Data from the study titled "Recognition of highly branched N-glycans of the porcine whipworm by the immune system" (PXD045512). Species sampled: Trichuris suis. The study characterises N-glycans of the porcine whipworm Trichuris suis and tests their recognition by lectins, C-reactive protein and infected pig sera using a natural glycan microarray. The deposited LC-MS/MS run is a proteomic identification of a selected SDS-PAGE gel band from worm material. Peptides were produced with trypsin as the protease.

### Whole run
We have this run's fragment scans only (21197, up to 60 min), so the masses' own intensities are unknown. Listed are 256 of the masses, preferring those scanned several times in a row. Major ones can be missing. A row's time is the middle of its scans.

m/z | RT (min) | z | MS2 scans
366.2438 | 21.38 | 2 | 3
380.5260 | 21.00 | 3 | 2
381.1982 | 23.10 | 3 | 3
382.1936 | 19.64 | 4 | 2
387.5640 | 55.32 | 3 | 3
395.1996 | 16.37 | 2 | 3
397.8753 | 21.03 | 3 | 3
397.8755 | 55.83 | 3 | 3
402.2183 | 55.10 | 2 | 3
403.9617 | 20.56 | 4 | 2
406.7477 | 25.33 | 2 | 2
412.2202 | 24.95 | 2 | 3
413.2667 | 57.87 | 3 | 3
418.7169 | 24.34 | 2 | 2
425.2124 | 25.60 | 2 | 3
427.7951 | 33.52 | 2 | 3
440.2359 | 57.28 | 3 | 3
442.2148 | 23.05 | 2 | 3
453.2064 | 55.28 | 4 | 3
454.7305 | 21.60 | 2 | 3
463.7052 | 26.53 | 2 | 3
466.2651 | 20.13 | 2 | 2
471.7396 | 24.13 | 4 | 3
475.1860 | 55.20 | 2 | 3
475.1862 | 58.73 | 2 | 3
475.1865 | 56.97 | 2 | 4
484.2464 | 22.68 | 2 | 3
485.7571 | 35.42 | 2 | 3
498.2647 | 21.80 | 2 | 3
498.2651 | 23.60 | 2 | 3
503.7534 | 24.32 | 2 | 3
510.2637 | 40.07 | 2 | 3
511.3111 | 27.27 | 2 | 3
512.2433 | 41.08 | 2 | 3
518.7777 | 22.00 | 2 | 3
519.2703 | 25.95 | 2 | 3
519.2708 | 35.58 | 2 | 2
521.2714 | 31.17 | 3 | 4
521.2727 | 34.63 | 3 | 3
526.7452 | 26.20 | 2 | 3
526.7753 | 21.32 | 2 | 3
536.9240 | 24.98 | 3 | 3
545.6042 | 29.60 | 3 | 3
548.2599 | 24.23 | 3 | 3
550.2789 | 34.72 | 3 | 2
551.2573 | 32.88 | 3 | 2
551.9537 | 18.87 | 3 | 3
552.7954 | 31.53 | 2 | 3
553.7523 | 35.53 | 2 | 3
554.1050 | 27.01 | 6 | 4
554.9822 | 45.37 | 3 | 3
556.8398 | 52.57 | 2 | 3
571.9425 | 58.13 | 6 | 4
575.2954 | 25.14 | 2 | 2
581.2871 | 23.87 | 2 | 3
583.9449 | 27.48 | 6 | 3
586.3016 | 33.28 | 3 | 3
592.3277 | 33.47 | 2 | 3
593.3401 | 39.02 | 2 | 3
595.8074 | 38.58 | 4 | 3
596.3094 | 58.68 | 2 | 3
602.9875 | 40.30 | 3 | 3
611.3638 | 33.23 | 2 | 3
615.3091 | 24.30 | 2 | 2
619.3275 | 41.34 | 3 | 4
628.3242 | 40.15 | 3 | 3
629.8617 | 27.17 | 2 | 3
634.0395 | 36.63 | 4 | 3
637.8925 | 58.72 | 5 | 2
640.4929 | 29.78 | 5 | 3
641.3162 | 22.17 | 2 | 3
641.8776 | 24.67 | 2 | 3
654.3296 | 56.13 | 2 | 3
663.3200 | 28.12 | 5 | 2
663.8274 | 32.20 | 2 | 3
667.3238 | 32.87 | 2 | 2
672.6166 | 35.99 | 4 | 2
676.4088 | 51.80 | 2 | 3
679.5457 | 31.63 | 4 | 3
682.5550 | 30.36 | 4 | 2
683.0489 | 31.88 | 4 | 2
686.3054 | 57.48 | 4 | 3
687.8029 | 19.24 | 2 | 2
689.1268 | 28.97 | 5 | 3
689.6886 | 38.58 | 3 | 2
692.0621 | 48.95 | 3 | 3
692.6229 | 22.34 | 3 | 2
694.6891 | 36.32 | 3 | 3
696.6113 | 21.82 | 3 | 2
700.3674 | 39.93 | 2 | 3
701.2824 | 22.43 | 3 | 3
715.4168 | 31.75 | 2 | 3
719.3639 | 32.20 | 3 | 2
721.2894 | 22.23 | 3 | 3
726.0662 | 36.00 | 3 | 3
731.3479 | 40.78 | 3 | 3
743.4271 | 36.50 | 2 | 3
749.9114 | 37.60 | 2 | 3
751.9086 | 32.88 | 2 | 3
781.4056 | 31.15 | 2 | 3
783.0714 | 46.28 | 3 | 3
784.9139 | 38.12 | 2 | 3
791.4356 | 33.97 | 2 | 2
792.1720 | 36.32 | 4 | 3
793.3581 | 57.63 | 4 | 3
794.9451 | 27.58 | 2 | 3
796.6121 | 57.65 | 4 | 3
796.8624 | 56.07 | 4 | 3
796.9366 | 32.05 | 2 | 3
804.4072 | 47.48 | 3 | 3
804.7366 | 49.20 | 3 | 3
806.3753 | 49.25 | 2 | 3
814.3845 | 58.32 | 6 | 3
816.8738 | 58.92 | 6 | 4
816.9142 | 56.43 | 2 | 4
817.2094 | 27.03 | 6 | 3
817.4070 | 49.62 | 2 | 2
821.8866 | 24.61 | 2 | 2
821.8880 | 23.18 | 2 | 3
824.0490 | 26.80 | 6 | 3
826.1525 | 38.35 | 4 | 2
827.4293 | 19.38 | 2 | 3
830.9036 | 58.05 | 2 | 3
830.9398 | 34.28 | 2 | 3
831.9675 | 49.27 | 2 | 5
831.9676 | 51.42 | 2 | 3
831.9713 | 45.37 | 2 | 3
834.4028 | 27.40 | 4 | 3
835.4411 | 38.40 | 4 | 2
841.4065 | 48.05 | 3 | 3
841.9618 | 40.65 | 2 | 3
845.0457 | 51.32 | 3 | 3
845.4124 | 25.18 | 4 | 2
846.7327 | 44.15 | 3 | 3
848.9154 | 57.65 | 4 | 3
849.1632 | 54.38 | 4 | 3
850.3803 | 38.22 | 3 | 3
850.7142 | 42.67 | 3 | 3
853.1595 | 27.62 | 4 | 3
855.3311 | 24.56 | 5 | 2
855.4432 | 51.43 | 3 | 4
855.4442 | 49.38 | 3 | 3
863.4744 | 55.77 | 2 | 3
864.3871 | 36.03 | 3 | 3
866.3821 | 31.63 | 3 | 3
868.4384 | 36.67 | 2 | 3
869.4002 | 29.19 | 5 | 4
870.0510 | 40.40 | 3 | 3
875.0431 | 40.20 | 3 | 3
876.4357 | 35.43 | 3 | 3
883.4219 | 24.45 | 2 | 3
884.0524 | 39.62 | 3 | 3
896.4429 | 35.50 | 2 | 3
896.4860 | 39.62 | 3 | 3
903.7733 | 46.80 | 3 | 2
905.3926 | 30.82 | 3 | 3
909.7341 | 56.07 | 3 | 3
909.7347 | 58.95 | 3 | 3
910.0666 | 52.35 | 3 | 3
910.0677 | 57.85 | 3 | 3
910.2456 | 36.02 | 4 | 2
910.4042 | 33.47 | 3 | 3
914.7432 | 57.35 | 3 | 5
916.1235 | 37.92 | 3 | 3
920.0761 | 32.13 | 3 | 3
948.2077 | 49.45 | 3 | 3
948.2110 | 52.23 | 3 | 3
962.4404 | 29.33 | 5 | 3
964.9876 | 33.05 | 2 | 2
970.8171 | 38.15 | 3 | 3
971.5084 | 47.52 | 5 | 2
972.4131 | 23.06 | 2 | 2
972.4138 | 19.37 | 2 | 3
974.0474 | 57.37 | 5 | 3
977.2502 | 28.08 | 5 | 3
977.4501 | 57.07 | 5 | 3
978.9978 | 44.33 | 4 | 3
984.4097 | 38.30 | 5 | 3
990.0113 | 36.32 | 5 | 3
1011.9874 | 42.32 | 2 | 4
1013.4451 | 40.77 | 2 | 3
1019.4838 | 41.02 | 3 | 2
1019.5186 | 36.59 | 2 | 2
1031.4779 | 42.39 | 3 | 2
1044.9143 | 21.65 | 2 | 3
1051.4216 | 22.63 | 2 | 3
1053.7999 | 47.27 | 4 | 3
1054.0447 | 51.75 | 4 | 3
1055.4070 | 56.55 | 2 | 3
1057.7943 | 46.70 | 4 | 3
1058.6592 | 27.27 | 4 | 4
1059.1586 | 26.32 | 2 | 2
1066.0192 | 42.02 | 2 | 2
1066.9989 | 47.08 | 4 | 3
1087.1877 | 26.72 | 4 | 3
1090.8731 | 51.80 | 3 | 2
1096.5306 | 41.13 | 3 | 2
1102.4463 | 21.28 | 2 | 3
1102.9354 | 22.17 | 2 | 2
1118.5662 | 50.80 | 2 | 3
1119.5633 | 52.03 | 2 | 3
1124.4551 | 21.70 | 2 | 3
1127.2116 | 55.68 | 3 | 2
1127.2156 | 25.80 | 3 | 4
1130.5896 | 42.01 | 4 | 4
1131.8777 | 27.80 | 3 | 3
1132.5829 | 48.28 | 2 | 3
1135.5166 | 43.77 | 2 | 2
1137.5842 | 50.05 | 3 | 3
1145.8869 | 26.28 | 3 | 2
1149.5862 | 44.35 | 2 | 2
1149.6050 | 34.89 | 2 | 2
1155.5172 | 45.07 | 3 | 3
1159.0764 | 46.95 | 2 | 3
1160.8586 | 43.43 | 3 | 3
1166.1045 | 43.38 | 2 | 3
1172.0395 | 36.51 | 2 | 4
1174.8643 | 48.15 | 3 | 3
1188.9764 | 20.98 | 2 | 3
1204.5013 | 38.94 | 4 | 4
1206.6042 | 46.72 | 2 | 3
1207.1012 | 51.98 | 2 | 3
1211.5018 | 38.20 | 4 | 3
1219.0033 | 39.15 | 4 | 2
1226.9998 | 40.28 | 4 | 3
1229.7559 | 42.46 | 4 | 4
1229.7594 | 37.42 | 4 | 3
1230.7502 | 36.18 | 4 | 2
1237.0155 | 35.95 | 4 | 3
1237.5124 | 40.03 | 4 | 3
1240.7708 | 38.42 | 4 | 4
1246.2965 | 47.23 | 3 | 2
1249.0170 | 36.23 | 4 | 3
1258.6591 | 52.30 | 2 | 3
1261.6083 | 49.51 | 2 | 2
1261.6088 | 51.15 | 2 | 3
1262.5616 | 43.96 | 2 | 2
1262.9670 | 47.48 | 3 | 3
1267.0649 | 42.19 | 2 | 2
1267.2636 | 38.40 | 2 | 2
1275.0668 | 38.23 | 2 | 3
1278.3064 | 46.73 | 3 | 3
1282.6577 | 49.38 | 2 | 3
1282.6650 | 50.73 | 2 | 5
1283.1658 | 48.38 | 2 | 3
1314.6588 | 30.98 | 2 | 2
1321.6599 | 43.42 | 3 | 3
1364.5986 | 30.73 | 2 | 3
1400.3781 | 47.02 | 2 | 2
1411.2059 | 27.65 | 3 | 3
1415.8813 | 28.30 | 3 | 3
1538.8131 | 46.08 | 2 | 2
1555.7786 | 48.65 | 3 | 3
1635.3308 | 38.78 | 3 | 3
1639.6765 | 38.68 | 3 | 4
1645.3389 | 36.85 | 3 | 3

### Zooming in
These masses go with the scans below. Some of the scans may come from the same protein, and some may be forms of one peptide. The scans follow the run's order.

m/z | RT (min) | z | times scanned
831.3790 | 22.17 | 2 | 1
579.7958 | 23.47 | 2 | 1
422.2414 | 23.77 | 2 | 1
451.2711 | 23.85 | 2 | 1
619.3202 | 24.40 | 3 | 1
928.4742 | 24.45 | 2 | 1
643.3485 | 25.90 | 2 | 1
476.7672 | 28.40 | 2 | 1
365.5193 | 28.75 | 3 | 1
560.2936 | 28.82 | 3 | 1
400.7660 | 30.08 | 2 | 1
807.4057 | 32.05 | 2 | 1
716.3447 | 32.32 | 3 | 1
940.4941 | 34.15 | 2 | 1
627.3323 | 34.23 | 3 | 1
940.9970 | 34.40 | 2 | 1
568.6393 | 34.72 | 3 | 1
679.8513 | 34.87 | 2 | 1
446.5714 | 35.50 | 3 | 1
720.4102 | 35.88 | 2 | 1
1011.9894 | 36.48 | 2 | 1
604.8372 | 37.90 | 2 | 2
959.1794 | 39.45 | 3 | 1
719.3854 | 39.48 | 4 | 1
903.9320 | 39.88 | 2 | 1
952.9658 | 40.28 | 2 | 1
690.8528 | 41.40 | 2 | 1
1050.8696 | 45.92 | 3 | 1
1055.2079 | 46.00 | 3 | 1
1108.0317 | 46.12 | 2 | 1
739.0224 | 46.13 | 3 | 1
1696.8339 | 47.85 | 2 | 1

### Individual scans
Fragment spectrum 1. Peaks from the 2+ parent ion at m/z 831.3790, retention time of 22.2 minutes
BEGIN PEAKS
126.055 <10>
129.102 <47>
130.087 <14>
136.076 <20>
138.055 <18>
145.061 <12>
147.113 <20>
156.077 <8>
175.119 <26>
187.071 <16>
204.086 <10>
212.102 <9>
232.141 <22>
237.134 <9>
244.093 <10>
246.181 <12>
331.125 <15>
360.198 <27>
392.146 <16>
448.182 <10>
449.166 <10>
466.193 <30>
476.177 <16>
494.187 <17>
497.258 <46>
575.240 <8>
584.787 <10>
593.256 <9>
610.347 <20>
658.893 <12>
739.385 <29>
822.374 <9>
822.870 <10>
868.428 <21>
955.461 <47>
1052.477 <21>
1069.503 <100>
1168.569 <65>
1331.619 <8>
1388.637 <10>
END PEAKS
Assignments:
- y1, 175.119
- y2, 232.141
- y3, 360.198
- y4, 497.258
- y5, 610.347
- y6, 739.385
- y7, 868.428
- y8, 955.461
- y9, 1069.503
- y10, 1168.569
- y10^2+, 584.787
- b2, 145.061
- b4, 331.125
- b5, 494.187
- b6, 593.256
- y9-NH3, 1052.477
- b5-H2O, 476.177
- b6-H2O, 575.240
- a5, 466.193
- prec-H2O^2+, 822.374
- prec-NH3^2+, 822.870
- int(GE), 187.071
- int(GEG), 244.093
- imm. Y, 136.076
Leading candidate: SGEGYVNSEEIHQGR
Probability correct: 99%
From: Cytosol aminopeptidase (M513_04520, A0A085MBH9)

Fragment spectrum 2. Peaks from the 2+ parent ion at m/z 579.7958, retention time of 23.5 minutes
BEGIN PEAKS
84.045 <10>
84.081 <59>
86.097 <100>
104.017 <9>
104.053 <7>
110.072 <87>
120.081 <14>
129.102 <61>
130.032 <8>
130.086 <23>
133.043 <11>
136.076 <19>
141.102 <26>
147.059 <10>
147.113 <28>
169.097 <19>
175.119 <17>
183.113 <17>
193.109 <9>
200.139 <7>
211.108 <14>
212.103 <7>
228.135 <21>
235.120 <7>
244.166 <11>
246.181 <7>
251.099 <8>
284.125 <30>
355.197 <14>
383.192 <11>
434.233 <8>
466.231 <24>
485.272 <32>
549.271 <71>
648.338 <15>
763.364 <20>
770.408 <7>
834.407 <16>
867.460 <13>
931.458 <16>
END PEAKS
Assignments:
- y1, 147.113
- y5, 549.271
- y6, 648.338
- y7, 763.364
- y8, 834.407
- y9, 931.458
- y9^2+, 466.231
- b2, 228.135
- y1-H2O, 129.102
- y1-NH3, 130.086
- y5-CH4SO, 485.272
- y8-CH4SO, 770.408
- y9-CH4SO, 867.460
- y9-CH4SO^2+, 434.233
- b2-NH3, 211.108
- a2, 200.139
- int(PA-CO), 141.102
- int(PA), 169.097
- int(NP), 212.103
- int(PAD), 284.125
- int(PADV), 383.192
- imm. K-NH3, 84.081
- imm. L/I, 86.097
- imm. M, 104.053
Leading candidate: INPADVPGM[+15.9949]TK
Probability correct: 95%
From: Globin domain-containing protein (M513_08117, A0A085NUZ4)

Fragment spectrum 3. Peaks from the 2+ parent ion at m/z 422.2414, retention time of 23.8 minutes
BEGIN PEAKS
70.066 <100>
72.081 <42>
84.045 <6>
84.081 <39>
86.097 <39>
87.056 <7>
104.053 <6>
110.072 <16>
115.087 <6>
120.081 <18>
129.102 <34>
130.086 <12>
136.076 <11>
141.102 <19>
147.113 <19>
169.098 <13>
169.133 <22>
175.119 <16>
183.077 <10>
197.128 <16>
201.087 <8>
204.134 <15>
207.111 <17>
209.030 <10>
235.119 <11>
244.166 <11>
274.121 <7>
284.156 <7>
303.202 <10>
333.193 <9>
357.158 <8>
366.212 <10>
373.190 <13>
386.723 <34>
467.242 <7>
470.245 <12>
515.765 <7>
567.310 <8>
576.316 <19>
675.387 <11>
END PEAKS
Assignments:
- y1, 147.113
- y2, 204.134
- y3, 303.202
- y5, 576.316
- y6, 675.387
- y7^2+, 386.723
- b2, 169.098
- y1-H2O, 129.102
- y1-NH3, 130.086
- a2, 141.102
- int(PV-CO), 169.133
- int(PV), 197.128
- int(C[+57.0215]L), 274.121
- int(PVC[+57.0215]), 357.158
- int(VC[+57.0215]L), 373.190
- int(PVC[+57.0215]L), 470.245
- imm. P, 70.066
- imm. V, 72.081
- imm. K-NH3, 84.081
- imm. L/I, 86.097
Leading candidate: APVC[+57.0215]LVGK
Probability correct: 99%
From: Cytosol aminopeptidase (M513_04520, A0A085MBH9)

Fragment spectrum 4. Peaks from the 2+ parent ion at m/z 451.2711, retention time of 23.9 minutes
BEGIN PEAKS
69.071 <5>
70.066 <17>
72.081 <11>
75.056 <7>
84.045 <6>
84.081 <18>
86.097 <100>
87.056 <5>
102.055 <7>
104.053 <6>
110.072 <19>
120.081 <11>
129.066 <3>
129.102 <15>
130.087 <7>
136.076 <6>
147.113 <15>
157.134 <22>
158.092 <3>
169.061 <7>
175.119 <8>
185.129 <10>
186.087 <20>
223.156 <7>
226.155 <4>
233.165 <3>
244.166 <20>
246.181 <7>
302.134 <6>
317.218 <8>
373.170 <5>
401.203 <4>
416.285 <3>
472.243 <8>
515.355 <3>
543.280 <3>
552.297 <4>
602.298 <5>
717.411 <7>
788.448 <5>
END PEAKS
Assignments:
- y1, 147.113
- y2, 246.181
- y3, 317.218
- y4, 416.285
- y5, 515.355
- y7, 717.411
- y8, 788.448
- b2, 185.129
- y1-H2O, 129.102
- y1-NH3, 130.087
- a2, 157.134
- a3, 244.166
- int(SDV), 302.134
- int(ASDV), 373.170
- int(SDVV), 401.203
- imm. V, 72.081
- imm. K-NH3, 84.081
- imm. L/I, 86.097
Leading candidate: IASDVVAVK
Probability correct: 99%
From: Alpha-2-macroglobulin RAP C-terminal domain-containing protein (M513_01564, A0A085NAS1)

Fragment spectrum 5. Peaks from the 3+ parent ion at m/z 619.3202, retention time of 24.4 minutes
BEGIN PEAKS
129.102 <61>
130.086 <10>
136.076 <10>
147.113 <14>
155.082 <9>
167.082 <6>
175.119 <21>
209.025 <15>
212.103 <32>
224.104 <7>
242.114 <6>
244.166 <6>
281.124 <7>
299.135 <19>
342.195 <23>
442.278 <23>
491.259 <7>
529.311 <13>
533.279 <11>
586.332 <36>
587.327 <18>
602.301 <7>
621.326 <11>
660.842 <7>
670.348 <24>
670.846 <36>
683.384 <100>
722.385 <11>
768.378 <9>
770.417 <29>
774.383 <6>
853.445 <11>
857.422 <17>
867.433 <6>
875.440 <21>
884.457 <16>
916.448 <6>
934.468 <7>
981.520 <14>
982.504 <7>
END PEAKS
Assignments:
- y1, 175.119
- y4, 442.278
- y5, 529.311
- y6, 586.332
- y7, 683.384
- y7^2+, 342.195
- y8, 770.417
- y9, 884.457
- y10, 981.520
- y10^2+, 491.259
- b5, 533.279
- b8, 774.383
- b9, 875.440
- y9-NH3, 867.433
- b6-H2O, 602.301
- b9-H2O, 857.422
- int(GP), 155.082
- int(PN), 212.103
- int(SPG-H2O), 224.104
- int(SPG), 242.114
- int(PNS-H2O), 281.124
- int(PNS), 299.135
Leading candidate: LGPQHSPGTPNSPGSPLGR
Probability correct: 99%
From: Ras family protein (M513_13684, A0A085LKE4)

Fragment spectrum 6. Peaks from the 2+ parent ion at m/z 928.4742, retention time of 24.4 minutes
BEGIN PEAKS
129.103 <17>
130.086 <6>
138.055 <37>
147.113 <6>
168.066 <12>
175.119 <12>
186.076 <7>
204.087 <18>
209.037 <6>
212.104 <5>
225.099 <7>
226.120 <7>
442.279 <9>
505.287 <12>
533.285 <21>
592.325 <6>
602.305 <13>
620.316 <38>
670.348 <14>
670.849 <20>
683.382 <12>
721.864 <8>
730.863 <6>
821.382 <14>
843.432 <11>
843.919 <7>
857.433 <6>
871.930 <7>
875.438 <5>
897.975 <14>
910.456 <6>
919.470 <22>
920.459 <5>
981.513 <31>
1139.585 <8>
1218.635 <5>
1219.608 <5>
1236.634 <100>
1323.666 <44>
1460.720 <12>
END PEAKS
Same neutral mass as scan 5, in a different charge state and at about the same time. The peaks in common include that scan's b5, b9, y1, y4, y7 and y10.
Assignments:
- y1, 175.119
- y4, 442.279
- y7, 683.382
- y10, 981.513
- y12, 1139.585
- y13, 1236.634
- y14, 1323.666
- y15, 1460.720
- y15^2+, 730.863
- y17^2+, 843.432
- y18^2+, 871.930
- b5, 533.285
- b6, 620.316
- b9, 875.438
- y13-H2O, 1218.635
- y13-NH3, 1219.608
- y15-H2O^2+, 721.864
- b6-H2O, 602.305
- b9-H2O, 857.433
- a5, 505.287
- a6, 592.325
- prec-H2O^2+, 919.470
- int(PN), 212.104
- int(HS), 225.099
- int(PQ), 226.120
Leading candidate: LGPQHSPGTPNSPGSPLGR
Probability correct: 99%
From: Ras family protein (M513_13684, A0A085LKE4)

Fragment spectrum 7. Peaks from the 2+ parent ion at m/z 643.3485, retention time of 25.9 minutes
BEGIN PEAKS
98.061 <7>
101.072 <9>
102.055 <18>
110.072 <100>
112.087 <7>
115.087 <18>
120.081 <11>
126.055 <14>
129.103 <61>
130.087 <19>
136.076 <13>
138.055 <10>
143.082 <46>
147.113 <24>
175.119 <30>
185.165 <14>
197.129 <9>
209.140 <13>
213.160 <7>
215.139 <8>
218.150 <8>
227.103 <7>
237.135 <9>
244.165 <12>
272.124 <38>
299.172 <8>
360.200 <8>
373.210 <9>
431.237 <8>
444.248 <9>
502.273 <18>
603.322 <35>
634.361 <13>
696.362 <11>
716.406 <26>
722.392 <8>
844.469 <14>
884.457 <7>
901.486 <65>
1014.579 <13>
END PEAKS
Assignments:
- y1, 175.119
- y3, 360.200
- y4, 431.237
- y5, 502.273
- y6, 603.322
- y7, 716.406
- y8, 844.469
- y9, 901.486
- y10, 1014.579
- b2, 143.082
- b3, 272.124
- y9-NH3, 884.457
- a2, 115.087
- int(LT-H2O), 197.129
- int(LT), 215.139
- int(IGQ), 299.172
- imm. Q, 101.072
- imm. E, 102.055
- imm. R-NH3, 112.087
Leading candidate: AAEIGQLTAAGQR
Probability correct: 99%
From: Cytosol aminopeptidase (M513_04520, A0A085MBH9)

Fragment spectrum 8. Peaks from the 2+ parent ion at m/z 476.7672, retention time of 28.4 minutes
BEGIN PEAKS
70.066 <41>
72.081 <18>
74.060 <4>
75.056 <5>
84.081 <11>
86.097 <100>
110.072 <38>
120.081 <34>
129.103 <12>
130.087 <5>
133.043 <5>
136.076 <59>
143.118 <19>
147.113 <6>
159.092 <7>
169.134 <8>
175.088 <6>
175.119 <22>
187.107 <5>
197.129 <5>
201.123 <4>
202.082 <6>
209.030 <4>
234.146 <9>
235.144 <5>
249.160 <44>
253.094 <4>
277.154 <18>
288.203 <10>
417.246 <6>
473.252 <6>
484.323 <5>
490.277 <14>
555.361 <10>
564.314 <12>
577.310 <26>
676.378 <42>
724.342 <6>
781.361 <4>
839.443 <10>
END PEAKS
Assignments:
- y1, 175.119
- y4, 490.277
- y5, 577.310
- y6, 676.378
- y7, 839.443
- b2, 277.154
- y4-NH3, 473.252
- a2, 249.160
- int(VS), 187.107
- imm. P, 70.066
- imm. V, 72.081
- imm. L/I, 86.097
- imm. F, 120.081
- imm. Y, 136.076
Leading candidate: IYVSPAFR
Probability correct: 99%
From: Phosphoglycerate mutase family protein (M514_19964, A0A085NEI5)

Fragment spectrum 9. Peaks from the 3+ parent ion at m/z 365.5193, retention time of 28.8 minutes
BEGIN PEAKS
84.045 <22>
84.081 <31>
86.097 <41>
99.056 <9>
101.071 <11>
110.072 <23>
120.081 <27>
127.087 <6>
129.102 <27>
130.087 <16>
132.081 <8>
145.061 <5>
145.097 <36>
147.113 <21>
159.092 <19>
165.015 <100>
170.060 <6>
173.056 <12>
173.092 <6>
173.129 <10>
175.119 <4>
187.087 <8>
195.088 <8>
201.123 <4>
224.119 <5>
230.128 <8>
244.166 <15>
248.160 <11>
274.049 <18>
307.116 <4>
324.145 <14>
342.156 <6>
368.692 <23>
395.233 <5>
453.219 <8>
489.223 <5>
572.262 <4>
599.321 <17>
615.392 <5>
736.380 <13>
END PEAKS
Assignments:
- y1, 147.113
- y2, 248.160
- y3, 395.233
- y5, 599.321
- y6, 736.380
- y6^2+, 368.692
- b2, 173.092
- y1-H2O, 129.102
- y1-NH3, 130.087
- y7-NH3^2+, 453.219
- a2, 145.097
- int(HGF), 342.156
- int(HGFF), 489.223
- imm. K-NH3, 84.081
- imm. H, 110.072
- imm. F, 120.081
- imm. W, 159.092
Leading candidate: TAWHGFFTK
Probability correct: 99%
From: Globin domain-containing protein (M513_08117, A0A085NUZ4)

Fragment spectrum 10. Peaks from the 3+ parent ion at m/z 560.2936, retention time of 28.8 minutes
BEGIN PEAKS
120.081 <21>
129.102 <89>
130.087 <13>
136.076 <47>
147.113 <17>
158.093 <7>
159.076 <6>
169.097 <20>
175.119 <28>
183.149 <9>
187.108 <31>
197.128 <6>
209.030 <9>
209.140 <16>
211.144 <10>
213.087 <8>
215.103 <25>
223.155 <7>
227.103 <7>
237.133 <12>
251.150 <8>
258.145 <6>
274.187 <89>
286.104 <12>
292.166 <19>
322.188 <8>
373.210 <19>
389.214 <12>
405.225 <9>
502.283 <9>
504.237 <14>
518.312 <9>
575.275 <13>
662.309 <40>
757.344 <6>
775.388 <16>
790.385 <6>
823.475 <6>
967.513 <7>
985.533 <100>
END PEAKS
Assignments:
- y1, 175.119
- y2, 274.187
- y3, 389.214
- y4, 504.237
- y5, 575.275
- y6, 662.309
- y7, 775.388
- y9, 985.533
- b2, 215.103
- y1-NH3, 158.093
- y9-H2O, 967.513
- a2, 187.108
- int(SA), 159.076
- int(PL-CO), 183.149
- int(PL), 211.144
- int(YK), 292.166
- imm. Y, 136.076
Leading candidate: VDSTYKPLLSADDVR
Probability correct: 99%
From: Phosphoglycerate mutase family protein (M514_19964, A0A085NEI5)

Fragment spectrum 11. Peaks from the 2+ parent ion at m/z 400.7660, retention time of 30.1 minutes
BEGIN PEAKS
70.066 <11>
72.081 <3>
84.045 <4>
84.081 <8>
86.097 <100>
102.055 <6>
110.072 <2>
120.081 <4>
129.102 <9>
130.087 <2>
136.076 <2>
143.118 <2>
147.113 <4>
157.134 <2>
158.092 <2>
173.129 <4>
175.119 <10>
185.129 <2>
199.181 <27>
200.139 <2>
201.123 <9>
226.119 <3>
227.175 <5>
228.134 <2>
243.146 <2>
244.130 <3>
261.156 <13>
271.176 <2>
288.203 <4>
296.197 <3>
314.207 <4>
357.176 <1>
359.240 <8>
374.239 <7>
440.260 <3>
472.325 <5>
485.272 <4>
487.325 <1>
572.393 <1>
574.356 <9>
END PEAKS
Assignments:
- y1, 147.113
- y2, 261.156
- y3, 374.239
- y4, 487.325
- y5, 574.356
- b2, 227.175
- b3, 314.207
- y1-H2O, 129.102
- y1-NH3, 130.087
- y2-H2O, 243.146
- y2-NH3, 244.130
- b3-H2O, 296.197
- a2, 199.181
- int(LS-CO), 173.129
- int(LN-CO), 200.139
- int(LS), 201.123
- int(LN), 228.134
- imm. K-NH3, 84.081
- imm. L/I, 86.097
Leading candidate: LLSLLNK
Probability correct: 85%
From: Cytosol aminopeptidase (M513_04520, A0A085MBH9)

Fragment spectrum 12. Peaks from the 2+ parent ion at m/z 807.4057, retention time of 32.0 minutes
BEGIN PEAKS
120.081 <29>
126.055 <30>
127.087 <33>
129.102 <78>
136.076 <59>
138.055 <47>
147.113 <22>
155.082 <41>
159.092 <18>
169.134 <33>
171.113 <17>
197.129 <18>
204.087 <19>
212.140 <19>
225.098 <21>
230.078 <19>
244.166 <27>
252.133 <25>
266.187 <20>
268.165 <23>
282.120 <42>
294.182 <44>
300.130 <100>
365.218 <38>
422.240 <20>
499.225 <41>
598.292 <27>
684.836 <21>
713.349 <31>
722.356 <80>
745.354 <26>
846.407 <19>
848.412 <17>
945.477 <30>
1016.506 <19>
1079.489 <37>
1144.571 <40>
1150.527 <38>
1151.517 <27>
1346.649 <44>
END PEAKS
Assignments:
- y3, 300.130
- y5, 499.225
- y6, 598.292
- y10, 1079.489
- y11, 1150.527
- y13, 1346.649
- y14^2+, 722.356
- b2, 171.113
- b3, 268.165
- b4, 365.218
- y3-H2O, 282.120
- y14-H2O^2+, 713.349
- int(GP-CO), 127.087
- int(GP), 155.082
- int(PV-CO), 169.134
- int(PV), 197.129
- int(HS), 225.098
- int(GPP), 252.133
- int(PPV), 294.182
- int(PPVAG), 422.240
- imm. F, 120.081
- imm. Y, 136.076
Leading candidate: LGPPVAGNYFVAQHSG
Probability correct: 99%
From: Phosphatidylethanolamine-binding protein (M513_00167, A0A085MP58)

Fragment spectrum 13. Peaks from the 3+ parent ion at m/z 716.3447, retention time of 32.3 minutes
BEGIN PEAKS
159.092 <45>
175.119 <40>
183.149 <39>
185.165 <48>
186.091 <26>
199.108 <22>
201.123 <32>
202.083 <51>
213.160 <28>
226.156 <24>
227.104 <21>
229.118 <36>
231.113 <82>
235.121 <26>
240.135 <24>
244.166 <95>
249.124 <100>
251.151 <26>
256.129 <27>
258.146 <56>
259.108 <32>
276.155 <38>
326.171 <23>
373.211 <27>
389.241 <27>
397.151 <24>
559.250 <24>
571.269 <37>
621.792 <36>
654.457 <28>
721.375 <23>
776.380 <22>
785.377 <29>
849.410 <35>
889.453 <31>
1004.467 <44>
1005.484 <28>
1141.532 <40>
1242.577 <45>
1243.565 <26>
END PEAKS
Assignments:
- y2, 276.155
- y3, 389.241
- y7, 889.453
- y8, 1004.467
- y9, 1141.532
- y9^2+, 571.269
- y10, 1242.577
- y10^2+, 621.792
- y13^2+, 785.377
- b9, 1005.484
- y2-H2O, 258.146
- y13-H2O^2+, 776.380
- b2-H2O, 259.108
- b5-H2O, 559.250
- a2, 249.124
- int(VT), 201.123
- int(SN), 202.083
- int(VE), 229.118
- imm. W, 159.092
Leading candidate: EFSNVEVVTHDNEWALEK picked at isotope +1
Probability correct: 90%
From: Cytosol aminopeptidase (M513_04520, A0A085MBH9)

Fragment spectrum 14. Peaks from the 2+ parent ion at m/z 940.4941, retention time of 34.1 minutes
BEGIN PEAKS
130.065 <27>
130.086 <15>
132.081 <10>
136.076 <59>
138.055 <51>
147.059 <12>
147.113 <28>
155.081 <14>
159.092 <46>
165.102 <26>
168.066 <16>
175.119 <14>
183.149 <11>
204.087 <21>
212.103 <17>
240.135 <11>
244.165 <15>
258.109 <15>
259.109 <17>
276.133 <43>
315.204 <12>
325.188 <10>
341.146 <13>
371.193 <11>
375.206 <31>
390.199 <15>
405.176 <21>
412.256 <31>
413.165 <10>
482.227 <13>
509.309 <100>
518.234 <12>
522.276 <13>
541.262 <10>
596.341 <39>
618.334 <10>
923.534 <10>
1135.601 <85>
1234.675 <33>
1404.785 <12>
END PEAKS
Assignments:
- y1, 147.113
- y3, 315.204
- y4, 412.256
- y5, 509.309
- y6, 596.341
- y11, 1135.601
- y12, 1234.675
- y14, 1404.785
- b2, 276.133
- b3, 405.176
- y1-NH3, 130.086
- b2-NH3, 259.109
- int(QE), 258.109
- int(EAGI), 371.193
Leading candidate: FQEAGIVPDVIDSPPPAK
Probability correct: 99%
From: Phosphatidylethanolamine-binding protein (M513_00167, A0A085MP58)

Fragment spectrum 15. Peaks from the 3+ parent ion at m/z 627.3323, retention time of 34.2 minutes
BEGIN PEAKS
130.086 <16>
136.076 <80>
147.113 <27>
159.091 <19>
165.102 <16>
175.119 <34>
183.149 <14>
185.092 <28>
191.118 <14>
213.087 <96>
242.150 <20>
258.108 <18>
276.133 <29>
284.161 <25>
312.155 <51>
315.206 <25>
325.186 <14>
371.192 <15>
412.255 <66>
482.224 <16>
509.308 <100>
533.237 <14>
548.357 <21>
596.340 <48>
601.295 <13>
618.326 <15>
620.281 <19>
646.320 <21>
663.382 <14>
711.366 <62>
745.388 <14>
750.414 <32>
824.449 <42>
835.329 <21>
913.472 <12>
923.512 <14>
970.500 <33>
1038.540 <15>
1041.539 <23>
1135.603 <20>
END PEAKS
Same neutral mass as scan 14, at another charge and at about the same time. The peaks in common include that scan's b2, y1, y3, y4, y5, y6 and y11.
Assignments:
- y1, 147.113
- y3, 315.206
- y4, 412.255
- y5, 509.308
- y6, 596.340
- y7, 711.366
- y8, 824.449
- y9, 923.512
- y10, 1038.540
- y11, 1135.603
- b2, 276.133
- b5, 533.237
- b6, 646.320
- b7, 745.388
- y1-NH3, 130.086
- a6, 618.326
- int(SP), 185.092
- int(PD), 213.087
- int(AGI), 242.150
- int(QE), 258.108
- int(VPD), 312.155
- int(EAGI), 371.192
Leading candidate: FQEAGIVPDVIDSPPPAK
Probability correct: 99%
From: Phosphatidylethanolamine-binding protein (M513_00167, A0A085MP58)

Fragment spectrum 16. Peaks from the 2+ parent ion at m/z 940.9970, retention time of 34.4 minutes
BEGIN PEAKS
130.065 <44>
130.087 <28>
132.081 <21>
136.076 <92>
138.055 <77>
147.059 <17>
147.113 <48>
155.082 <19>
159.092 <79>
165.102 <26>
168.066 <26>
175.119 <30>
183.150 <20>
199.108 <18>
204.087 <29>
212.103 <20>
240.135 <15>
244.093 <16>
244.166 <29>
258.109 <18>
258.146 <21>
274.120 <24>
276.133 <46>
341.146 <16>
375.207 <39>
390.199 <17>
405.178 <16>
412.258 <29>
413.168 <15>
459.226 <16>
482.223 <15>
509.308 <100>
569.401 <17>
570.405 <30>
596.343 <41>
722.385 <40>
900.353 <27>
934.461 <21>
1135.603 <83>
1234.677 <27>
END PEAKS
Assignments:
- y1, 147.113
- y4, 412.258
- y5, 509.308
- y6, 596.343
- y11, 1135.603
- y12, 1234.677
- b2, 276.133
- b3, 405.178
- y1-NH3, 130.087
- int(EAG), 258.109
Leading candidate: FQEAGIVPDVIDSPPPAK picked at isotope +1
Probability correct: 90%
From: Phosphatidylethanolamine-binding protein (M513_00167, A0A085MP58)

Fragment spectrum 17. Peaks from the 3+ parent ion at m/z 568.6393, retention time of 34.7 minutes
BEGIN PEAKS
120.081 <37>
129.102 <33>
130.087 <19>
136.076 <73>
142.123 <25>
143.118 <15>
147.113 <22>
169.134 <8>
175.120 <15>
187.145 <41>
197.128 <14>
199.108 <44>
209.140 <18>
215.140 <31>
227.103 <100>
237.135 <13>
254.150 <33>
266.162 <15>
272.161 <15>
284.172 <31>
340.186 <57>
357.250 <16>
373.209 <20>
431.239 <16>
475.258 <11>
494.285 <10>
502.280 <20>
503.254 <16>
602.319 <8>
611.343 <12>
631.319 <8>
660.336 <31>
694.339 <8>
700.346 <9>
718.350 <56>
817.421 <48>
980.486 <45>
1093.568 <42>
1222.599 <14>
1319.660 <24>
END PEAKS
Assignments:
- y1, 147.113
- y2, 284.172
- y3, 431.239
- y4, 502.280
- y5, 631.319
- y6, 718.350
- y7, 817.421
- y8, 980.486
- y9, 1093.568
- y10, 1222.599
- y11, 1319.660
- y11^2+, 660.336
- b2, 215.140
- b3, 272.161
- b6, 611.343
- y1-H2O, 129.102
- y1-NH3, 130.087
- y2-H2O, 266.162
- y6-H2O, 700.346
- b2-H2O, 197.128
- b3-H2O, 254.150
- a2, 187.145
- int(PE-CO), 199.108
- int(PE), 227.103
- int(IPE), 340.186
- int(PELY), 503.254
- int(PELYV), 602.319
- imm. F, 120.081
- imm. Y, 136.076
Leading candidate: ITGIPELYVSEAFHK
Probability correct: 99%
From: Serpin domain-containing protein (M513_11937, A0A085LQC2)

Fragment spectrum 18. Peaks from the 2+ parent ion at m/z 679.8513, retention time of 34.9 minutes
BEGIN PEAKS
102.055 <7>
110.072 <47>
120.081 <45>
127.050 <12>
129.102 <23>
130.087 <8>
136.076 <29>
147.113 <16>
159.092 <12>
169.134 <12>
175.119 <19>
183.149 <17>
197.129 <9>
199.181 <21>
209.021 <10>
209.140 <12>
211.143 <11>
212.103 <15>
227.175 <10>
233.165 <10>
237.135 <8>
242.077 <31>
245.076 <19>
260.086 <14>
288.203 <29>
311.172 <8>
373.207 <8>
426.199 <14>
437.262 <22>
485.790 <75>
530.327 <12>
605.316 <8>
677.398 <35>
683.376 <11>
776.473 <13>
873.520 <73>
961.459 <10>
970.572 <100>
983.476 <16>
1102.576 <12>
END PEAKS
Assignments:
- y1, 175.119
- y2, 288.203
- y4, 530.327
- y5, 677.398
- y6, 776.473
- y7, 873.520
- y7^2+, 437.262
- y8, 970.572
- y8^2+, 485.790
- b3, 260.086
- b2-H2O, 127.050
- b3-H2O, 242.077
- int(PV-CO), 169.134
- int(PV), 197.129
- int(DE), 245.076
- int(PPVFLE), 683.376
- imm. E, 102.055
- imm. F, 120.081
Leading candidate: GSDEPPVFLEIR
Probability correct: 99%
From: Cytosol aminopeptidase (M513_04520, A0A085MBH9)

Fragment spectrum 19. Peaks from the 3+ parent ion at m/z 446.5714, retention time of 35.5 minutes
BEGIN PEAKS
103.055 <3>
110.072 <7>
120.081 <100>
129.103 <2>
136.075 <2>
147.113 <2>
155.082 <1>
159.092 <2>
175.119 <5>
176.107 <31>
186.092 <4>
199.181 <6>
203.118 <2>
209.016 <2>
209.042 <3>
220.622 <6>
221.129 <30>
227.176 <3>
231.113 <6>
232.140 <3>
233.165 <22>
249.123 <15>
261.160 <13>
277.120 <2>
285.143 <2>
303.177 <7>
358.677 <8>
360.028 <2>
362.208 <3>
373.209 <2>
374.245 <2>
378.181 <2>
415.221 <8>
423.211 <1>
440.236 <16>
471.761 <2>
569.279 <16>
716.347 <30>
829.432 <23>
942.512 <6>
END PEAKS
Assignments:
- y1, 175.119
- y2, 232.140
- y3, 303.177
- y4, 440.236
- y4^2+, 220.622
- y5, 569.279
- y5^2+, 285.143
- y6, 716.347
- y6^2+, 358.677
- y7, 829.432
- y7^2+, 415.221
- y8, 942.512
- y8^2+, 471.761
- b2, 249.123
- y4-NH3, 423.211
- b2-H2O, 231.113
- b3-H2O, 378.181
- a2, 221.129
- int(LL-CO), 199.181
- int(LL), 227.176
- int(FL-CO), 233.165
- int(FL), 261.160
- int(FE), 277.120
- int(TFL), 362.208
- int(FLL), 374.245
- imm. H, 110.072
- imm. F, 120.081
Leading candidate: FTFLLFEHAGR
Probability correct: 99%
From: Phosphatidylethanolamine-binding protein (M513_00167, A0A085MP58)

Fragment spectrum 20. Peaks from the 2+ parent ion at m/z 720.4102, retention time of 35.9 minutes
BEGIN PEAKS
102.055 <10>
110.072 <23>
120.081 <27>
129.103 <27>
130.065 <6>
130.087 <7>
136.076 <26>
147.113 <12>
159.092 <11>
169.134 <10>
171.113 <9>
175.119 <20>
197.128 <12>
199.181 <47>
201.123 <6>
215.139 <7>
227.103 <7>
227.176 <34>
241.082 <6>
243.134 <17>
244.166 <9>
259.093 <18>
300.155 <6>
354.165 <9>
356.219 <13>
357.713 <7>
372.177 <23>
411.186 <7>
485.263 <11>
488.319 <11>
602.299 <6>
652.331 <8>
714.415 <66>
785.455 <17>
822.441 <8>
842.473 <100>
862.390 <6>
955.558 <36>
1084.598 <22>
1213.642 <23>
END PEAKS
Assignments:
- y1, 175.119
- y4, 488.319
- y6, 714.415
- y6^2+, 357.713
- y7, 785.455
- y8, 842.473
- y9, 955.558
- y10, 1084.598
- y11, 1213.642
- b2, 227.176
- b3, 356.219
- b4, 485.263
- a2, 199.181
- int(LG), 171.113
- int(LS), 201.123
- int(LE-CO), 215.139
- int(PE), 227.103
- int(EE-H2O), 241.082
- int(LE), 243.134
- int(EE), 259.093
- int(ELG), 300.155
- int(LEE-H2O), 354.165
- int(LEE), 372.177
- imm. E, 102.055
Leading candidate: LLEELGAPELSIR
Probability correct: 99%
From: Alpha-2-macroglobulin RAP C-terminal domain-containing protein (M513_01564, A0A085NAS1)

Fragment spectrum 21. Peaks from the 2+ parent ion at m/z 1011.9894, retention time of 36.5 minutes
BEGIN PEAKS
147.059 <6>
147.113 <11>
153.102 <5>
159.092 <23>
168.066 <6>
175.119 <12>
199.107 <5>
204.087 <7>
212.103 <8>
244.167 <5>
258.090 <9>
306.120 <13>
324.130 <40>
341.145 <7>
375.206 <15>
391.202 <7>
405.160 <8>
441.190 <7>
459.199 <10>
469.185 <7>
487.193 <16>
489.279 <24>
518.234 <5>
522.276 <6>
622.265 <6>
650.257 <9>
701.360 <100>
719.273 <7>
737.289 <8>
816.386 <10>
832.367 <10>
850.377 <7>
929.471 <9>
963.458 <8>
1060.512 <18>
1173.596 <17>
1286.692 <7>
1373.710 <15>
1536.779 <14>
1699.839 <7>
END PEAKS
Assignments:
- y1, 175.119
- y4, 489.279
- y6, 701.360
- y7, 816.386
- y8, 929.471
- y9, 1060.512
- y10, 1173.596
- y12, 1373.710
- y13, 1536.779
- y14, 1699.839
- b3, 324.130
- b4, 487.193
- b5, 650.257
- b6, 737.289
- b7, 850.377
- b8, 963.458
- b3-H2O, 306.120
- b4-H2O, 469.185
- b6-H2O, 719.273
- b7-H2O, 832.367
- a4, 459.199
- a5, 622.265
Leading candidate: EGHYYSLLMIDPDNLSR
Probability correct: 90%
From: Phosphatidylethanolamine-binding protein (M513_00167, A0A085MP58)

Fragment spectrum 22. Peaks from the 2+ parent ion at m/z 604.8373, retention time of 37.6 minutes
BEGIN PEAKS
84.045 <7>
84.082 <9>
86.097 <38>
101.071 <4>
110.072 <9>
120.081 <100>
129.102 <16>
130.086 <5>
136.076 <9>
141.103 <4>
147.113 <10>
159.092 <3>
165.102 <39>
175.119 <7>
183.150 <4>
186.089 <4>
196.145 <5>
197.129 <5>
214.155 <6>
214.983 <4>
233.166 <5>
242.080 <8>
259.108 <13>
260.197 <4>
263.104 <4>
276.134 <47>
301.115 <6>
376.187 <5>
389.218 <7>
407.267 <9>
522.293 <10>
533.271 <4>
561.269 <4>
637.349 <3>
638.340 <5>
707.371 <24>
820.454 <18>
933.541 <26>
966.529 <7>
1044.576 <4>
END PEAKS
Assignments:
- y1, 147.113
- y2, 260.197
- y3, 407.267
- y4, 522.293
- y6, 707.371
- y7, 820.454
- y8, 933.541
- b2, 276.134
- b3, 389.218
- y1-H2O, 129.102
- y1-NH3, 130.086
- y9-NH3, 1044.576
- b2-NH3, 259.108
- int(GQ), 186.089
- int(DF), 263.104
- int(GQD), 301.115
- int(DFL), 376.187
- imm. Q-NH3, 84.045
- imm. K-NH3, 84.082
- imm. L/I, 86.097
- imm. Q, 101.071
- imm. F, 120.081
Leading candidate: FQLLGQDFLK
Probability correct: 99%
From: Globin domain-containing protein (M513_08117, A0A085NUZ4)

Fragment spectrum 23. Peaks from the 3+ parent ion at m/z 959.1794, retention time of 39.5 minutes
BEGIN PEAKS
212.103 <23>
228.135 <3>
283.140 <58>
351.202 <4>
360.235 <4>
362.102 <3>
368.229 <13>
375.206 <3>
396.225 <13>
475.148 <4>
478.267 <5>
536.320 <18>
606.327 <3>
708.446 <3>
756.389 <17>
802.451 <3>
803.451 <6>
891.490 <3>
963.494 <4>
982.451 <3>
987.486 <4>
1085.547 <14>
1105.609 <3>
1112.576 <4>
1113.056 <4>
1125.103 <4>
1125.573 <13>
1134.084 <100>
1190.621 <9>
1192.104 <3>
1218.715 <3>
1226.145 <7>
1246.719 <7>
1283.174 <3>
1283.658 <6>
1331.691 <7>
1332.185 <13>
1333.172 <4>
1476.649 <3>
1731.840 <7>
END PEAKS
Assignments:
- y4, 536.320
- y8, 963.494
- y16^2+, 987.486
- y18^2+, 1085.547
- y19^2+, 1134.084
- y20^2+, 1190.621
- y21^2+, 1226.145
- y22^2+, 1283.174
- y23^2+, 1331.691
- b20^2+, 1112.576
- y19-NH3^2+, 1125.573
- b5-NH3, 478.267
- int(PN), 212.103
- int(PNA), 283.140
- int(PNAL), 396.225
- y23^2+ 13C, 1332.185
Leading candidate: LVPNALPPVTYLEFSNRPNTDFLTR picked at isotope +1
Probability correct: 75%
Not ruled out: LVPN[+0.9840]ALPPVTYLEFSNRPNTDFLTR (10%)
From: Phosphoglycerate mutase family protein (M514_19964, A0A085NEI5)

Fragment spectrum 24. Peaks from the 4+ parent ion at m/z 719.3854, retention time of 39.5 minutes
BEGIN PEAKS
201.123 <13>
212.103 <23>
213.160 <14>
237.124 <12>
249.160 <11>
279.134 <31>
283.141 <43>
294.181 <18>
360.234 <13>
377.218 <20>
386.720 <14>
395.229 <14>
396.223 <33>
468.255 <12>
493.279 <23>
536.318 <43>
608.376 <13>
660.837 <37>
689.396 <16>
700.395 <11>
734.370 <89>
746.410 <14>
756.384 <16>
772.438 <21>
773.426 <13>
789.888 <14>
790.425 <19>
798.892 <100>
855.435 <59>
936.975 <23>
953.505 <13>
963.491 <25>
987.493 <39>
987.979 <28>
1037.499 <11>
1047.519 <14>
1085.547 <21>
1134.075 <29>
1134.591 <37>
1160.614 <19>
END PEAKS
Assignments:
- y4, 536.318
- y8, 963.491
- y11^2+, 660.837
- y12^2+, 734.370
- y13^2+, 798.892
- y14^2+, 855.435
- y15^2+, 936.975
- y16^2+, 987.493
- y18^2+, 1085.547
- y19^2+, 1134.075
- y19^3+, 756.384
- b2, 213.160
- b6, 608.376
- y13-H2O^2+, 789.888
- int(VT), 201.123
- int(PN), 212.103
- int(PNA), 283.141
- int(PPV), 294.181
- int(PPVT), 395.229
- int(PNAL), 396.223
- int(PNALP), 493.279
Leading candidate: LVPNALPPVTYLEFSNRPNTDFLTR
Probability correct: 90%
From: Phosphoglycerate mutase family protein (M514_19964, A0A085NEI5)

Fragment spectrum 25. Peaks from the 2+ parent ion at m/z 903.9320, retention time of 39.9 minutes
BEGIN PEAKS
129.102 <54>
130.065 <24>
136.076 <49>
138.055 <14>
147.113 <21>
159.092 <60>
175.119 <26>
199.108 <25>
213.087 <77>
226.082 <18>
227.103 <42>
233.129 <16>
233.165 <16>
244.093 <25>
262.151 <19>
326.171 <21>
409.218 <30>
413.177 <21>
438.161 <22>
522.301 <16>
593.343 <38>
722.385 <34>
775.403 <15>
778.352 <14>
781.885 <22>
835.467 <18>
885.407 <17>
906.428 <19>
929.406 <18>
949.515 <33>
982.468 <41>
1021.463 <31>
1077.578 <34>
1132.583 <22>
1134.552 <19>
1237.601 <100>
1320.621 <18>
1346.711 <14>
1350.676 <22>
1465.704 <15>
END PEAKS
Assignments:
- y1, 147.113
- y7, 775.403
- y8, 906.428
- y9, 1021.463
- y10, 1134.552
- y11, 1320.621
- y1-H2O, 129.102
- a2, 233.165
- imm. W, 159.092
Leading candidate: IFPEWLDMSINEQGK
Probability correct: 90%
From: Phosphoglycerate mutase family protein (M514_19964, A0A085NEI5)
Probable co-eluting peptide: ENPDIC[+57.0215]QNLEALFSR, 2+, precursor 903.43. Ions: y1 175.119, b2 244.093, y2 262.151, y3 409.218, y4 522.301, y5 593.343, y6 722.385, y7 835.467, y8 949.515, y9 1077.578, y10 1237.601, y12 1465.704

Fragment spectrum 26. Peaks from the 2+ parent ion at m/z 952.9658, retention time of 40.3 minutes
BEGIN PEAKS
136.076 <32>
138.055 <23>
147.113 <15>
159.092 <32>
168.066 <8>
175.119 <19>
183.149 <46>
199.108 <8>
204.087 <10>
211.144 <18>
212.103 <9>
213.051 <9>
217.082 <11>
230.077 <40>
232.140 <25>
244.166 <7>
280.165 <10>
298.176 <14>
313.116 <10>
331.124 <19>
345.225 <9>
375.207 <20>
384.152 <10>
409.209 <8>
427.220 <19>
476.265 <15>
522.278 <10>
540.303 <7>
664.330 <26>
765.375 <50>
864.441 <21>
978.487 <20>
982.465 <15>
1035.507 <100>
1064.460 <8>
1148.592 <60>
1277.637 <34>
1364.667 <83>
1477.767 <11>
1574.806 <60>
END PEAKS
Assignments:
- y1, 175.119
- y2, 232.140
- y3, 345.225
- y4, 476.265
- y6, 664.330
- y7, 765.375
- y8, 864.441
- y9, 978.487
- y10, 1035.507
- y11, 1148.592
- y12, 1277.637
- y13, 1364.667
- y15, 1574.806
- b2, 230.077
- b3, 331.124
- b2-NH3, 213.051
- b3-H2O, 313.116
- int(PI-CO), 183.149
- int(TP), 199.108
- int(PI), 211.144
- int(DT), 217.082
- int(PIS-H2O), 280.165
- int(PIS), 298.176
- int(DTPI), 427.220
- int(PISEL), 540.303
Leading candidate: NDTPISELGNVTGMMIGR
Probability correct: 99%
From: Phosphoglycerate mutase family protein (M514_19964, A0A085NEI5)

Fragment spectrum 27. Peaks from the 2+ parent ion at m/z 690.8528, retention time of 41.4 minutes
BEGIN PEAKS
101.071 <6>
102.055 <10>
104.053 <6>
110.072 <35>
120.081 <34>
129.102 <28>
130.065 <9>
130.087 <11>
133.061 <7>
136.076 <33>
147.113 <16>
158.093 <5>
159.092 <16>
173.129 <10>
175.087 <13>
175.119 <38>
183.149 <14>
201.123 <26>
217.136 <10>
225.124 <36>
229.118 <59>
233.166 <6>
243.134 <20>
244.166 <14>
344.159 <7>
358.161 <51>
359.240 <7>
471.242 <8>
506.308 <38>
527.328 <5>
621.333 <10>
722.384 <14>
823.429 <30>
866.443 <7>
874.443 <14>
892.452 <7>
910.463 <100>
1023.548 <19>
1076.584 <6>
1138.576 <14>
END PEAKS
Assignments:
- y1, 175.119
- y3, 359.240
- y4, 506.308
- y5, 621.333
- y6, 722.384
- y7, 823.429
- y8, 910.463
- y9, 1023.548
- y10, 1138.576
- b2, 243.134
- b3, 358.161
- b4, 471.242
- y1-NH3, 158.093
- y8-H2O, 892.452
- b2-H2O, 225.124
- a1, 102.055
- int(IS-CO), 173.129
- int(IS), 201.123
- int(LD), 229.118
- imm. F, 120.081
Leading candidate: [+42.0106]-SLDISTTDFALR
Probability correct: 99%
From: Serpin domain-containing protein (M513_11937, A0A085LQC2)

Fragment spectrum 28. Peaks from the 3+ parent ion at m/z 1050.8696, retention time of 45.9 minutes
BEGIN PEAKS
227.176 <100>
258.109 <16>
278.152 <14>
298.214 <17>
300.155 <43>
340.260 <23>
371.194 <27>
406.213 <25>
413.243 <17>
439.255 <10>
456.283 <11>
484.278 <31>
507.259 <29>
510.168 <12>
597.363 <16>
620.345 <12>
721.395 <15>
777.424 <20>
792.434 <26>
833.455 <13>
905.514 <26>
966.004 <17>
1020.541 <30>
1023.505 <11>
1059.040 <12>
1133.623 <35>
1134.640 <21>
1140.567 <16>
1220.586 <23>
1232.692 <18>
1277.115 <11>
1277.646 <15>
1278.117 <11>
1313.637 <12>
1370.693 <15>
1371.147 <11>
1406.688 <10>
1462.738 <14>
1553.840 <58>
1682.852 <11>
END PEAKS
Assignments:
- y2, 278.152
- y4, 406.213
- y5, 507.259
- y6, 620.345
- y7, 721.395
- y8, 792.434
- y9, 905.514
- y10, 1020.541
- y11, 1133.623
- y12, 1232.692
- y15, 1553.840
- y15^2+, 777.424
- y18^2+, 966.004
- y19^2+, 1023.505
- y20^2+, 1059.040
- y21^2+, 1140.567
- y22^2+, 1220.586
- y23^2+, 1277.115
- b2, 227.176
- b3, 340.260
- b6, 597.363
- int(ADA), 258.109
- int(ILA), 298.214
- int(LAD), 300.155
- int(LADA), 371.194
- int(ILAD), 413.243
- int(C[+57.0215]YAD), 510.168
Leading candidate: LILADALC[+57.0215]YADTFEPSHVIDIATLTGAMK picked at isotope +1
Probability correct: 99%
From: Cytosol aminopeptidase (M513_04520, A0A085MBH9)

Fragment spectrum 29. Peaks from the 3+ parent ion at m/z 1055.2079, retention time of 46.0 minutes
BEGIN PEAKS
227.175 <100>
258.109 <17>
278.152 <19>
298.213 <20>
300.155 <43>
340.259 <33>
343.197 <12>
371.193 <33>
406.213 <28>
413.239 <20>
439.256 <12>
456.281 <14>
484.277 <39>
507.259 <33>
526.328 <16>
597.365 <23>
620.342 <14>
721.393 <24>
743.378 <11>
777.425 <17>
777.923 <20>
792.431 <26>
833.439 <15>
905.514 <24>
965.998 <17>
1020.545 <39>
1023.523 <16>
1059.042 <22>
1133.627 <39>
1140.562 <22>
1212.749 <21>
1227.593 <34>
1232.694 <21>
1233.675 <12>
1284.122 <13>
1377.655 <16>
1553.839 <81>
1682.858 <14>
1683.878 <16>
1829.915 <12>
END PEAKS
Assignments:
- y2, 278.152
- y4, 406.213
- y5, 507.259
- y6, 620.342
- y7, 721.393
- y8, 792.431
- y9, 905.514
- y10, 1020.545
- y11, 1133.627
- y12, 1232.694
- y15, 1553.839
- y15^2+, 777.425
- y16, 1682.858
- y17, 1829.915
- y18^2+, 965.998
- y19^2+, 1023.523
- y20^2+, 1059.042
- y21^2+, 1140.562
- y22^2+, 1227.593
- y23^2+, 1284.122
- b2, 227.175
- b3, 340.259
- b5, 526.328
- b6, 597.365
- y16-NH3^2+, 833.439
- int(ADA), 258.109
- int(ILA), 298.213
- int(LAD), 300.155
- int(LTGA), 343.197
- int(LADA), 371.193
- int(ILAD), 413.239
- y15^2+ 13C, 777.923
Leading candidate: LILADALC[+71.0371]YADTFEPSHVIDIATLTGAMK
Probability correct: 90%
From: Cytosol aminopeptidase (M513_04520, A0A085MBH9)

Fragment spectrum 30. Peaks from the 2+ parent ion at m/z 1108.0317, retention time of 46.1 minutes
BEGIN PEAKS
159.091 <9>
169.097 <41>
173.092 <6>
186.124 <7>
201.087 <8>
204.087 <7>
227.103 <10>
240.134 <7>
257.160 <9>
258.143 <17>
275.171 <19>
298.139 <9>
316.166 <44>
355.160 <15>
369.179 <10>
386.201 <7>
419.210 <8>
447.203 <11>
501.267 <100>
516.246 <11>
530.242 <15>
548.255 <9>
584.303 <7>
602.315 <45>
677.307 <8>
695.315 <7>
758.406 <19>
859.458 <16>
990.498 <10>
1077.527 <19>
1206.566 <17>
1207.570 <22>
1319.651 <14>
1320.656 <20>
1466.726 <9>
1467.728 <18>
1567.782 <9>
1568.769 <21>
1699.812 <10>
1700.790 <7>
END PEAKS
Assignments:
- y2, 275.171
- y4, 501.267
- y5, 602.315
- y7, 758.406
- y8, 859.458
- y9, 990.498
- y10, 1077.527
- y11, 1206.566
- y12, 1319.651
- y13, 1466.726
- y14, 1567.782
- b2, 201.087
- b3, 298.139
- b4, 369.179
- b5, 516.246
- y2-H2O, 257.160
- y2-NH3, 258.143
- y3-H2O, 386.201
- y5-H2O, 584.303
- a2, 173.092
- int(PA), 169.097
- int(EP), 227.103
- int(PAF), 316.166
- int(PEQ), 355.160
- int(PAFM), 447.203
- int(PAFMT), 548.255
- y11 13C, 1207.570
- y12 13C, 1320.656
- y13 13C, 1467.728
Leading candidate: AEPAFMTFLESMTGVTPEQK picked at isotope +1
Probability correct: 99%
From: Globin domain-containing protein (M513_08117, A0A085NUZ4)

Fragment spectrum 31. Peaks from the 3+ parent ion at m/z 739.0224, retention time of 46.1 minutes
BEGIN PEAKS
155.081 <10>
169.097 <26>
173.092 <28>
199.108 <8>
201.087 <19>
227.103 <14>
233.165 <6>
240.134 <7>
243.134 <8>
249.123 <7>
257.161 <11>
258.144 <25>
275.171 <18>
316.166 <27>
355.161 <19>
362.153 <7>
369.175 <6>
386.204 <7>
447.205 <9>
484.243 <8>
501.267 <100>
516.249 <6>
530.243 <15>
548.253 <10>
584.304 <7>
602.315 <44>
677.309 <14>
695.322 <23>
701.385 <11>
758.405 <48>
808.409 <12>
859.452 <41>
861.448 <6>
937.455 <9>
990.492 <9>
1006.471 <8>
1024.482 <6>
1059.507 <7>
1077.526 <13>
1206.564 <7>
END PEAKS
Assignments:
- y2, 275.171
- y4, 501.267
- y5, 602.315
- y6, 701.385
- y7, 758.405
- y8, 859.452
- y9, 990.492
- y10, 1077.526
- y11, 1206.564
- b2, 201.087
- b4, 369.175
- b5, 516.249
- y2-H2O, 257.161
- y2-NH3, 258.144
- y3-H2O, 386.204
- y4-NH3, 484.243
- y5-H2O, 584.304
- y10-H2O, 1059.507
- a2, 173.092
- int(PA), 169.097
- int(TP), 199.108
- int(EP), 227.103
- int(LE), 243.134
- int(TF), 249.123
- int(PAF), 316.166
- int(PEQ), 355.161
- int(PAFM), 447.205
- int(PAFMT), 548.253
- int(PAFMTF), 695.322
Leading candidate: AEPAFMTFLESMTGVTPEQK picked at isotope +1
Probability correct: 99%
From: Globin domain-containing protein (M513_08117, A0A085NUZ4)

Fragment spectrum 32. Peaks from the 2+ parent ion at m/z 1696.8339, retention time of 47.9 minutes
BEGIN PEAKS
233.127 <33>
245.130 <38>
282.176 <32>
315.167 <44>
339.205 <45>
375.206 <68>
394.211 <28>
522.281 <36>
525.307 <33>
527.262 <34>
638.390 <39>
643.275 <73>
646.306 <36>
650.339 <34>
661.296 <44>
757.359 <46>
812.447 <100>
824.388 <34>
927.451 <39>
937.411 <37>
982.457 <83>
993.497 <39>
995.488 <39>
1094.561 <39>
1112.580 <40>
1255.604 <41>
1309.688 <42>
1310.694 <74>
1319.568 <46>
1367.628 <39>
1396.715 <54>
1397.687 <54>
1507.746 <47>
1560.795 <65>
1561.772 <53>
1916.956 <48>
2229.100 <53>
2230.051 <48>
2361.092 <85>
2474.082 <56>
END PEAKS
Assignments: no assignments
Leading candidate: no reliable match

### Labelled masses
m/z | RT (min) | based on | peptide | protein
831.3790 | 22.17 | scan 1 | SGEGYVNSEEIHQGR | Cytosol aminopeptidase (A0A085MBH9)
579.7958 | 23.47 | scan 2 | INPADVPGM[+15.9949]TK | Globin domain-containing protein (A0A085NUZ4)
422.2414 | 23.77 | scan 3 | APVC[+57.0215]LVGK | Cytosol aminopeptidase (A0A085MBH9)
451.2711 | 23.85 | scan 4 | IASDVVAVK | Alpha-2-macroglobulin RAP C-terminal domain-containing protein (A0A085NAS1)
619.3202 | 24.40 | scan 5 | LGPQHSPGTPNSPGSPLGR | Ras family protein (A0A085LKE4)
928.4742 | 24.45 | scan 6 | LGPQHSPGTPNSPGSPLGR | Ras family protein (A0A085LKE4)
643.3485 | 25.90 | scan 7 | AAEIGQLTAAGQR | Cytosol aminopeptidase (A0A085MBH9)
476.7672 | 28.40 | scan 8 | IYVSPAFR | Phosphoglycerate mutase family protein (A0A085NEI5)
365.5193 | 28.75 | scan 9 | TAWHGFFTK | Globin domain-containing protein (A0A085NUZ4)
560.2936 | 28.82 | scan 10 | VDSTYKPLLSADDVR | Phosphoglycerate mutase family protein (A0A085NEI5)
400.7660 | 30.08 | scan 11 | LLSLLNK | Cytosol aminopeptidase (A0A085MBH9)
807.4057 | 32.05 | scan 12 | LGPPVAGNYFVAQHSG | Phosphatidylethanolamine-binding protein (A0A085MP58)
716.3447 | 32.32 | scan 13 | EFSNVEVVTHDNEWALEK picked at isotope +1 | Cytosol aminopeptidase (A0A085MBH9)
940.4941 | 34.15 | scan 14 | FQEAGIVPDVIDSPPPAK | Phosphatidylethanolamine-binding protein (A0A085MP58)
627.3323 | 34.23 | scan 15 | FQEAGIVPDVIDSPPPAK | Phosphatidylethanolamine-binding protein (A0A085MP58)
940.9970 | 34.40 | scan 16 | FQEAGIVPDVIDSPPPAK picked at isotope +1 | Phosphatidylethanolamine-binding protein (A0A085MP58)
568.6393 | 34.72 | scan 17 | ITGIPELYVSEAFHK | Serpin domain-containing protein (A0A085LQC2)
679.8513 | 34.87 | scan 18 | GSDEPPVFLEIR | Cytosol aminopeptidase (A0A085MBH9)
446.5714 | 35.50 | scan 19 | FTFLLFEHAGR | Phosphatidylethanolamine-binding protein (A0A085MP58)
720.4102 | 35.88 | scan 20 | LLEELGAPELSIR | Alpha-2-macroglobulin RAP C-terminal domain-containing protein (A0A085NAS1)
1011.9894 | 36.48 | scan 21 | EGHYYSLLMIDPDNLSR | Phosphatidylethanolamine-binding protein (A0A085MP58)
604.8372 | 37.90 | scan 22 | FQLLGQDFLK | Globin domain-containing protein (A0A085NUZ4)
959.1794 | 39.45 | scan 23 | LVPNALPPVTYLEFSNRPNTDFLTR picked at isotope +1 (uncertain) | Phosphoglycerate mutase family protein (A0A085NEI5)
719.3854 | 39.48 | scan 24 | LVPNALPPVTYLEFSNRPNTDFLTR | Phosphoglycerate mutase family protein (A0A085NEI5)
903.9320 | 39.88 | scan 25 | IFPEWLDMSINEQGK | Phosphoglycerate mutase family protein (A0A085NEI5)
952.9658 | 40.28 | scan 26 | NDTPISELGNVTGMMIGR | Phosphoglycerate mutase family protein (A0A085NEI5)
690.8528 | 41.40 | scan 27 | [+42.0106]-SLDISTTDFALR | Serpin domain-containing protein (A0A085LQC2)
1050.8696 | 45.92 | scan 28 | LILADALC[+57.0215]YADTFEPSHVIDIATLTGAMK picked at isotope +1 | Cytosol aminopeptidase (A0A085MBH9)
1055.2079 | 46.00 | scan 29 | LILADALC[+71.0371]YADTFEPSHVIDIATLTGAMK | Cytosol aminopeptidase (A0A085MBH9)
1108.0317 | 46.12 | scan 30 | AEPAFMTFLESMTGVTPEQK picked at isotope +1 | Globin domain-containing protein (A0A085NUZ4)
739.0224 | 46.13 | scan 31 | AEPAFMTFLESMTGVTPEQK picked at isotope +1 | Globin domain-containing protein (A0A085NUZ4)
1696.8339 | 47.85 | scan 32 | no label | -

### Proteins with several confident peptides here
- Scans 1, 3, 7, 11, 13, 18, 28 and 29: 7 peptides of Cytosol aminopeptidase (M513_04520, A0A085MBH9). These scans cover residues 20-32, 41-47, 77-91, 205-222, 233-244, 253-260 and 377-405 of its 1621 residues.
- Scans 2, 9, 22, 30 and 31: 4 peptides of Globin domain-containing protein (M513_08117, A0A085NUZ4). These scans cover residues 42-62 and 101-129 of its 137 residues.
- Scans 4 and 20: 2 peptides of Alpha-2-macroglobulin RAP C-terminal domain-containing protein (M513_01564, A0A085NAS1). These scans cover residues 79-87 and 98-110 of its 335 residues.
- Scans 8, 10, 23, 24, 25 and 26: 5 peptides of Phosphoglycerate mutase family protein (M514_19964, A0A085NEI5). These scans cover residues 151-165, 189-206, 218-225, 276-290 and 746-770 of its 770 residues.
- Scans 12, 14, 15, 16, 19 and 21: 4 peptides of Phosphatidylethanolamine-binding protein (M513_00167, A0A085MP58). These scans cover residues 9-26, 60-76, 145-155 and 194-209 of its 209 residues.
- Scans 17 and 27: 2 peptides of Serpin domain-containing protein (M513_11937, A0A085LQC2). These scans cover residues 2-13 and 298-312 of its 377 residues.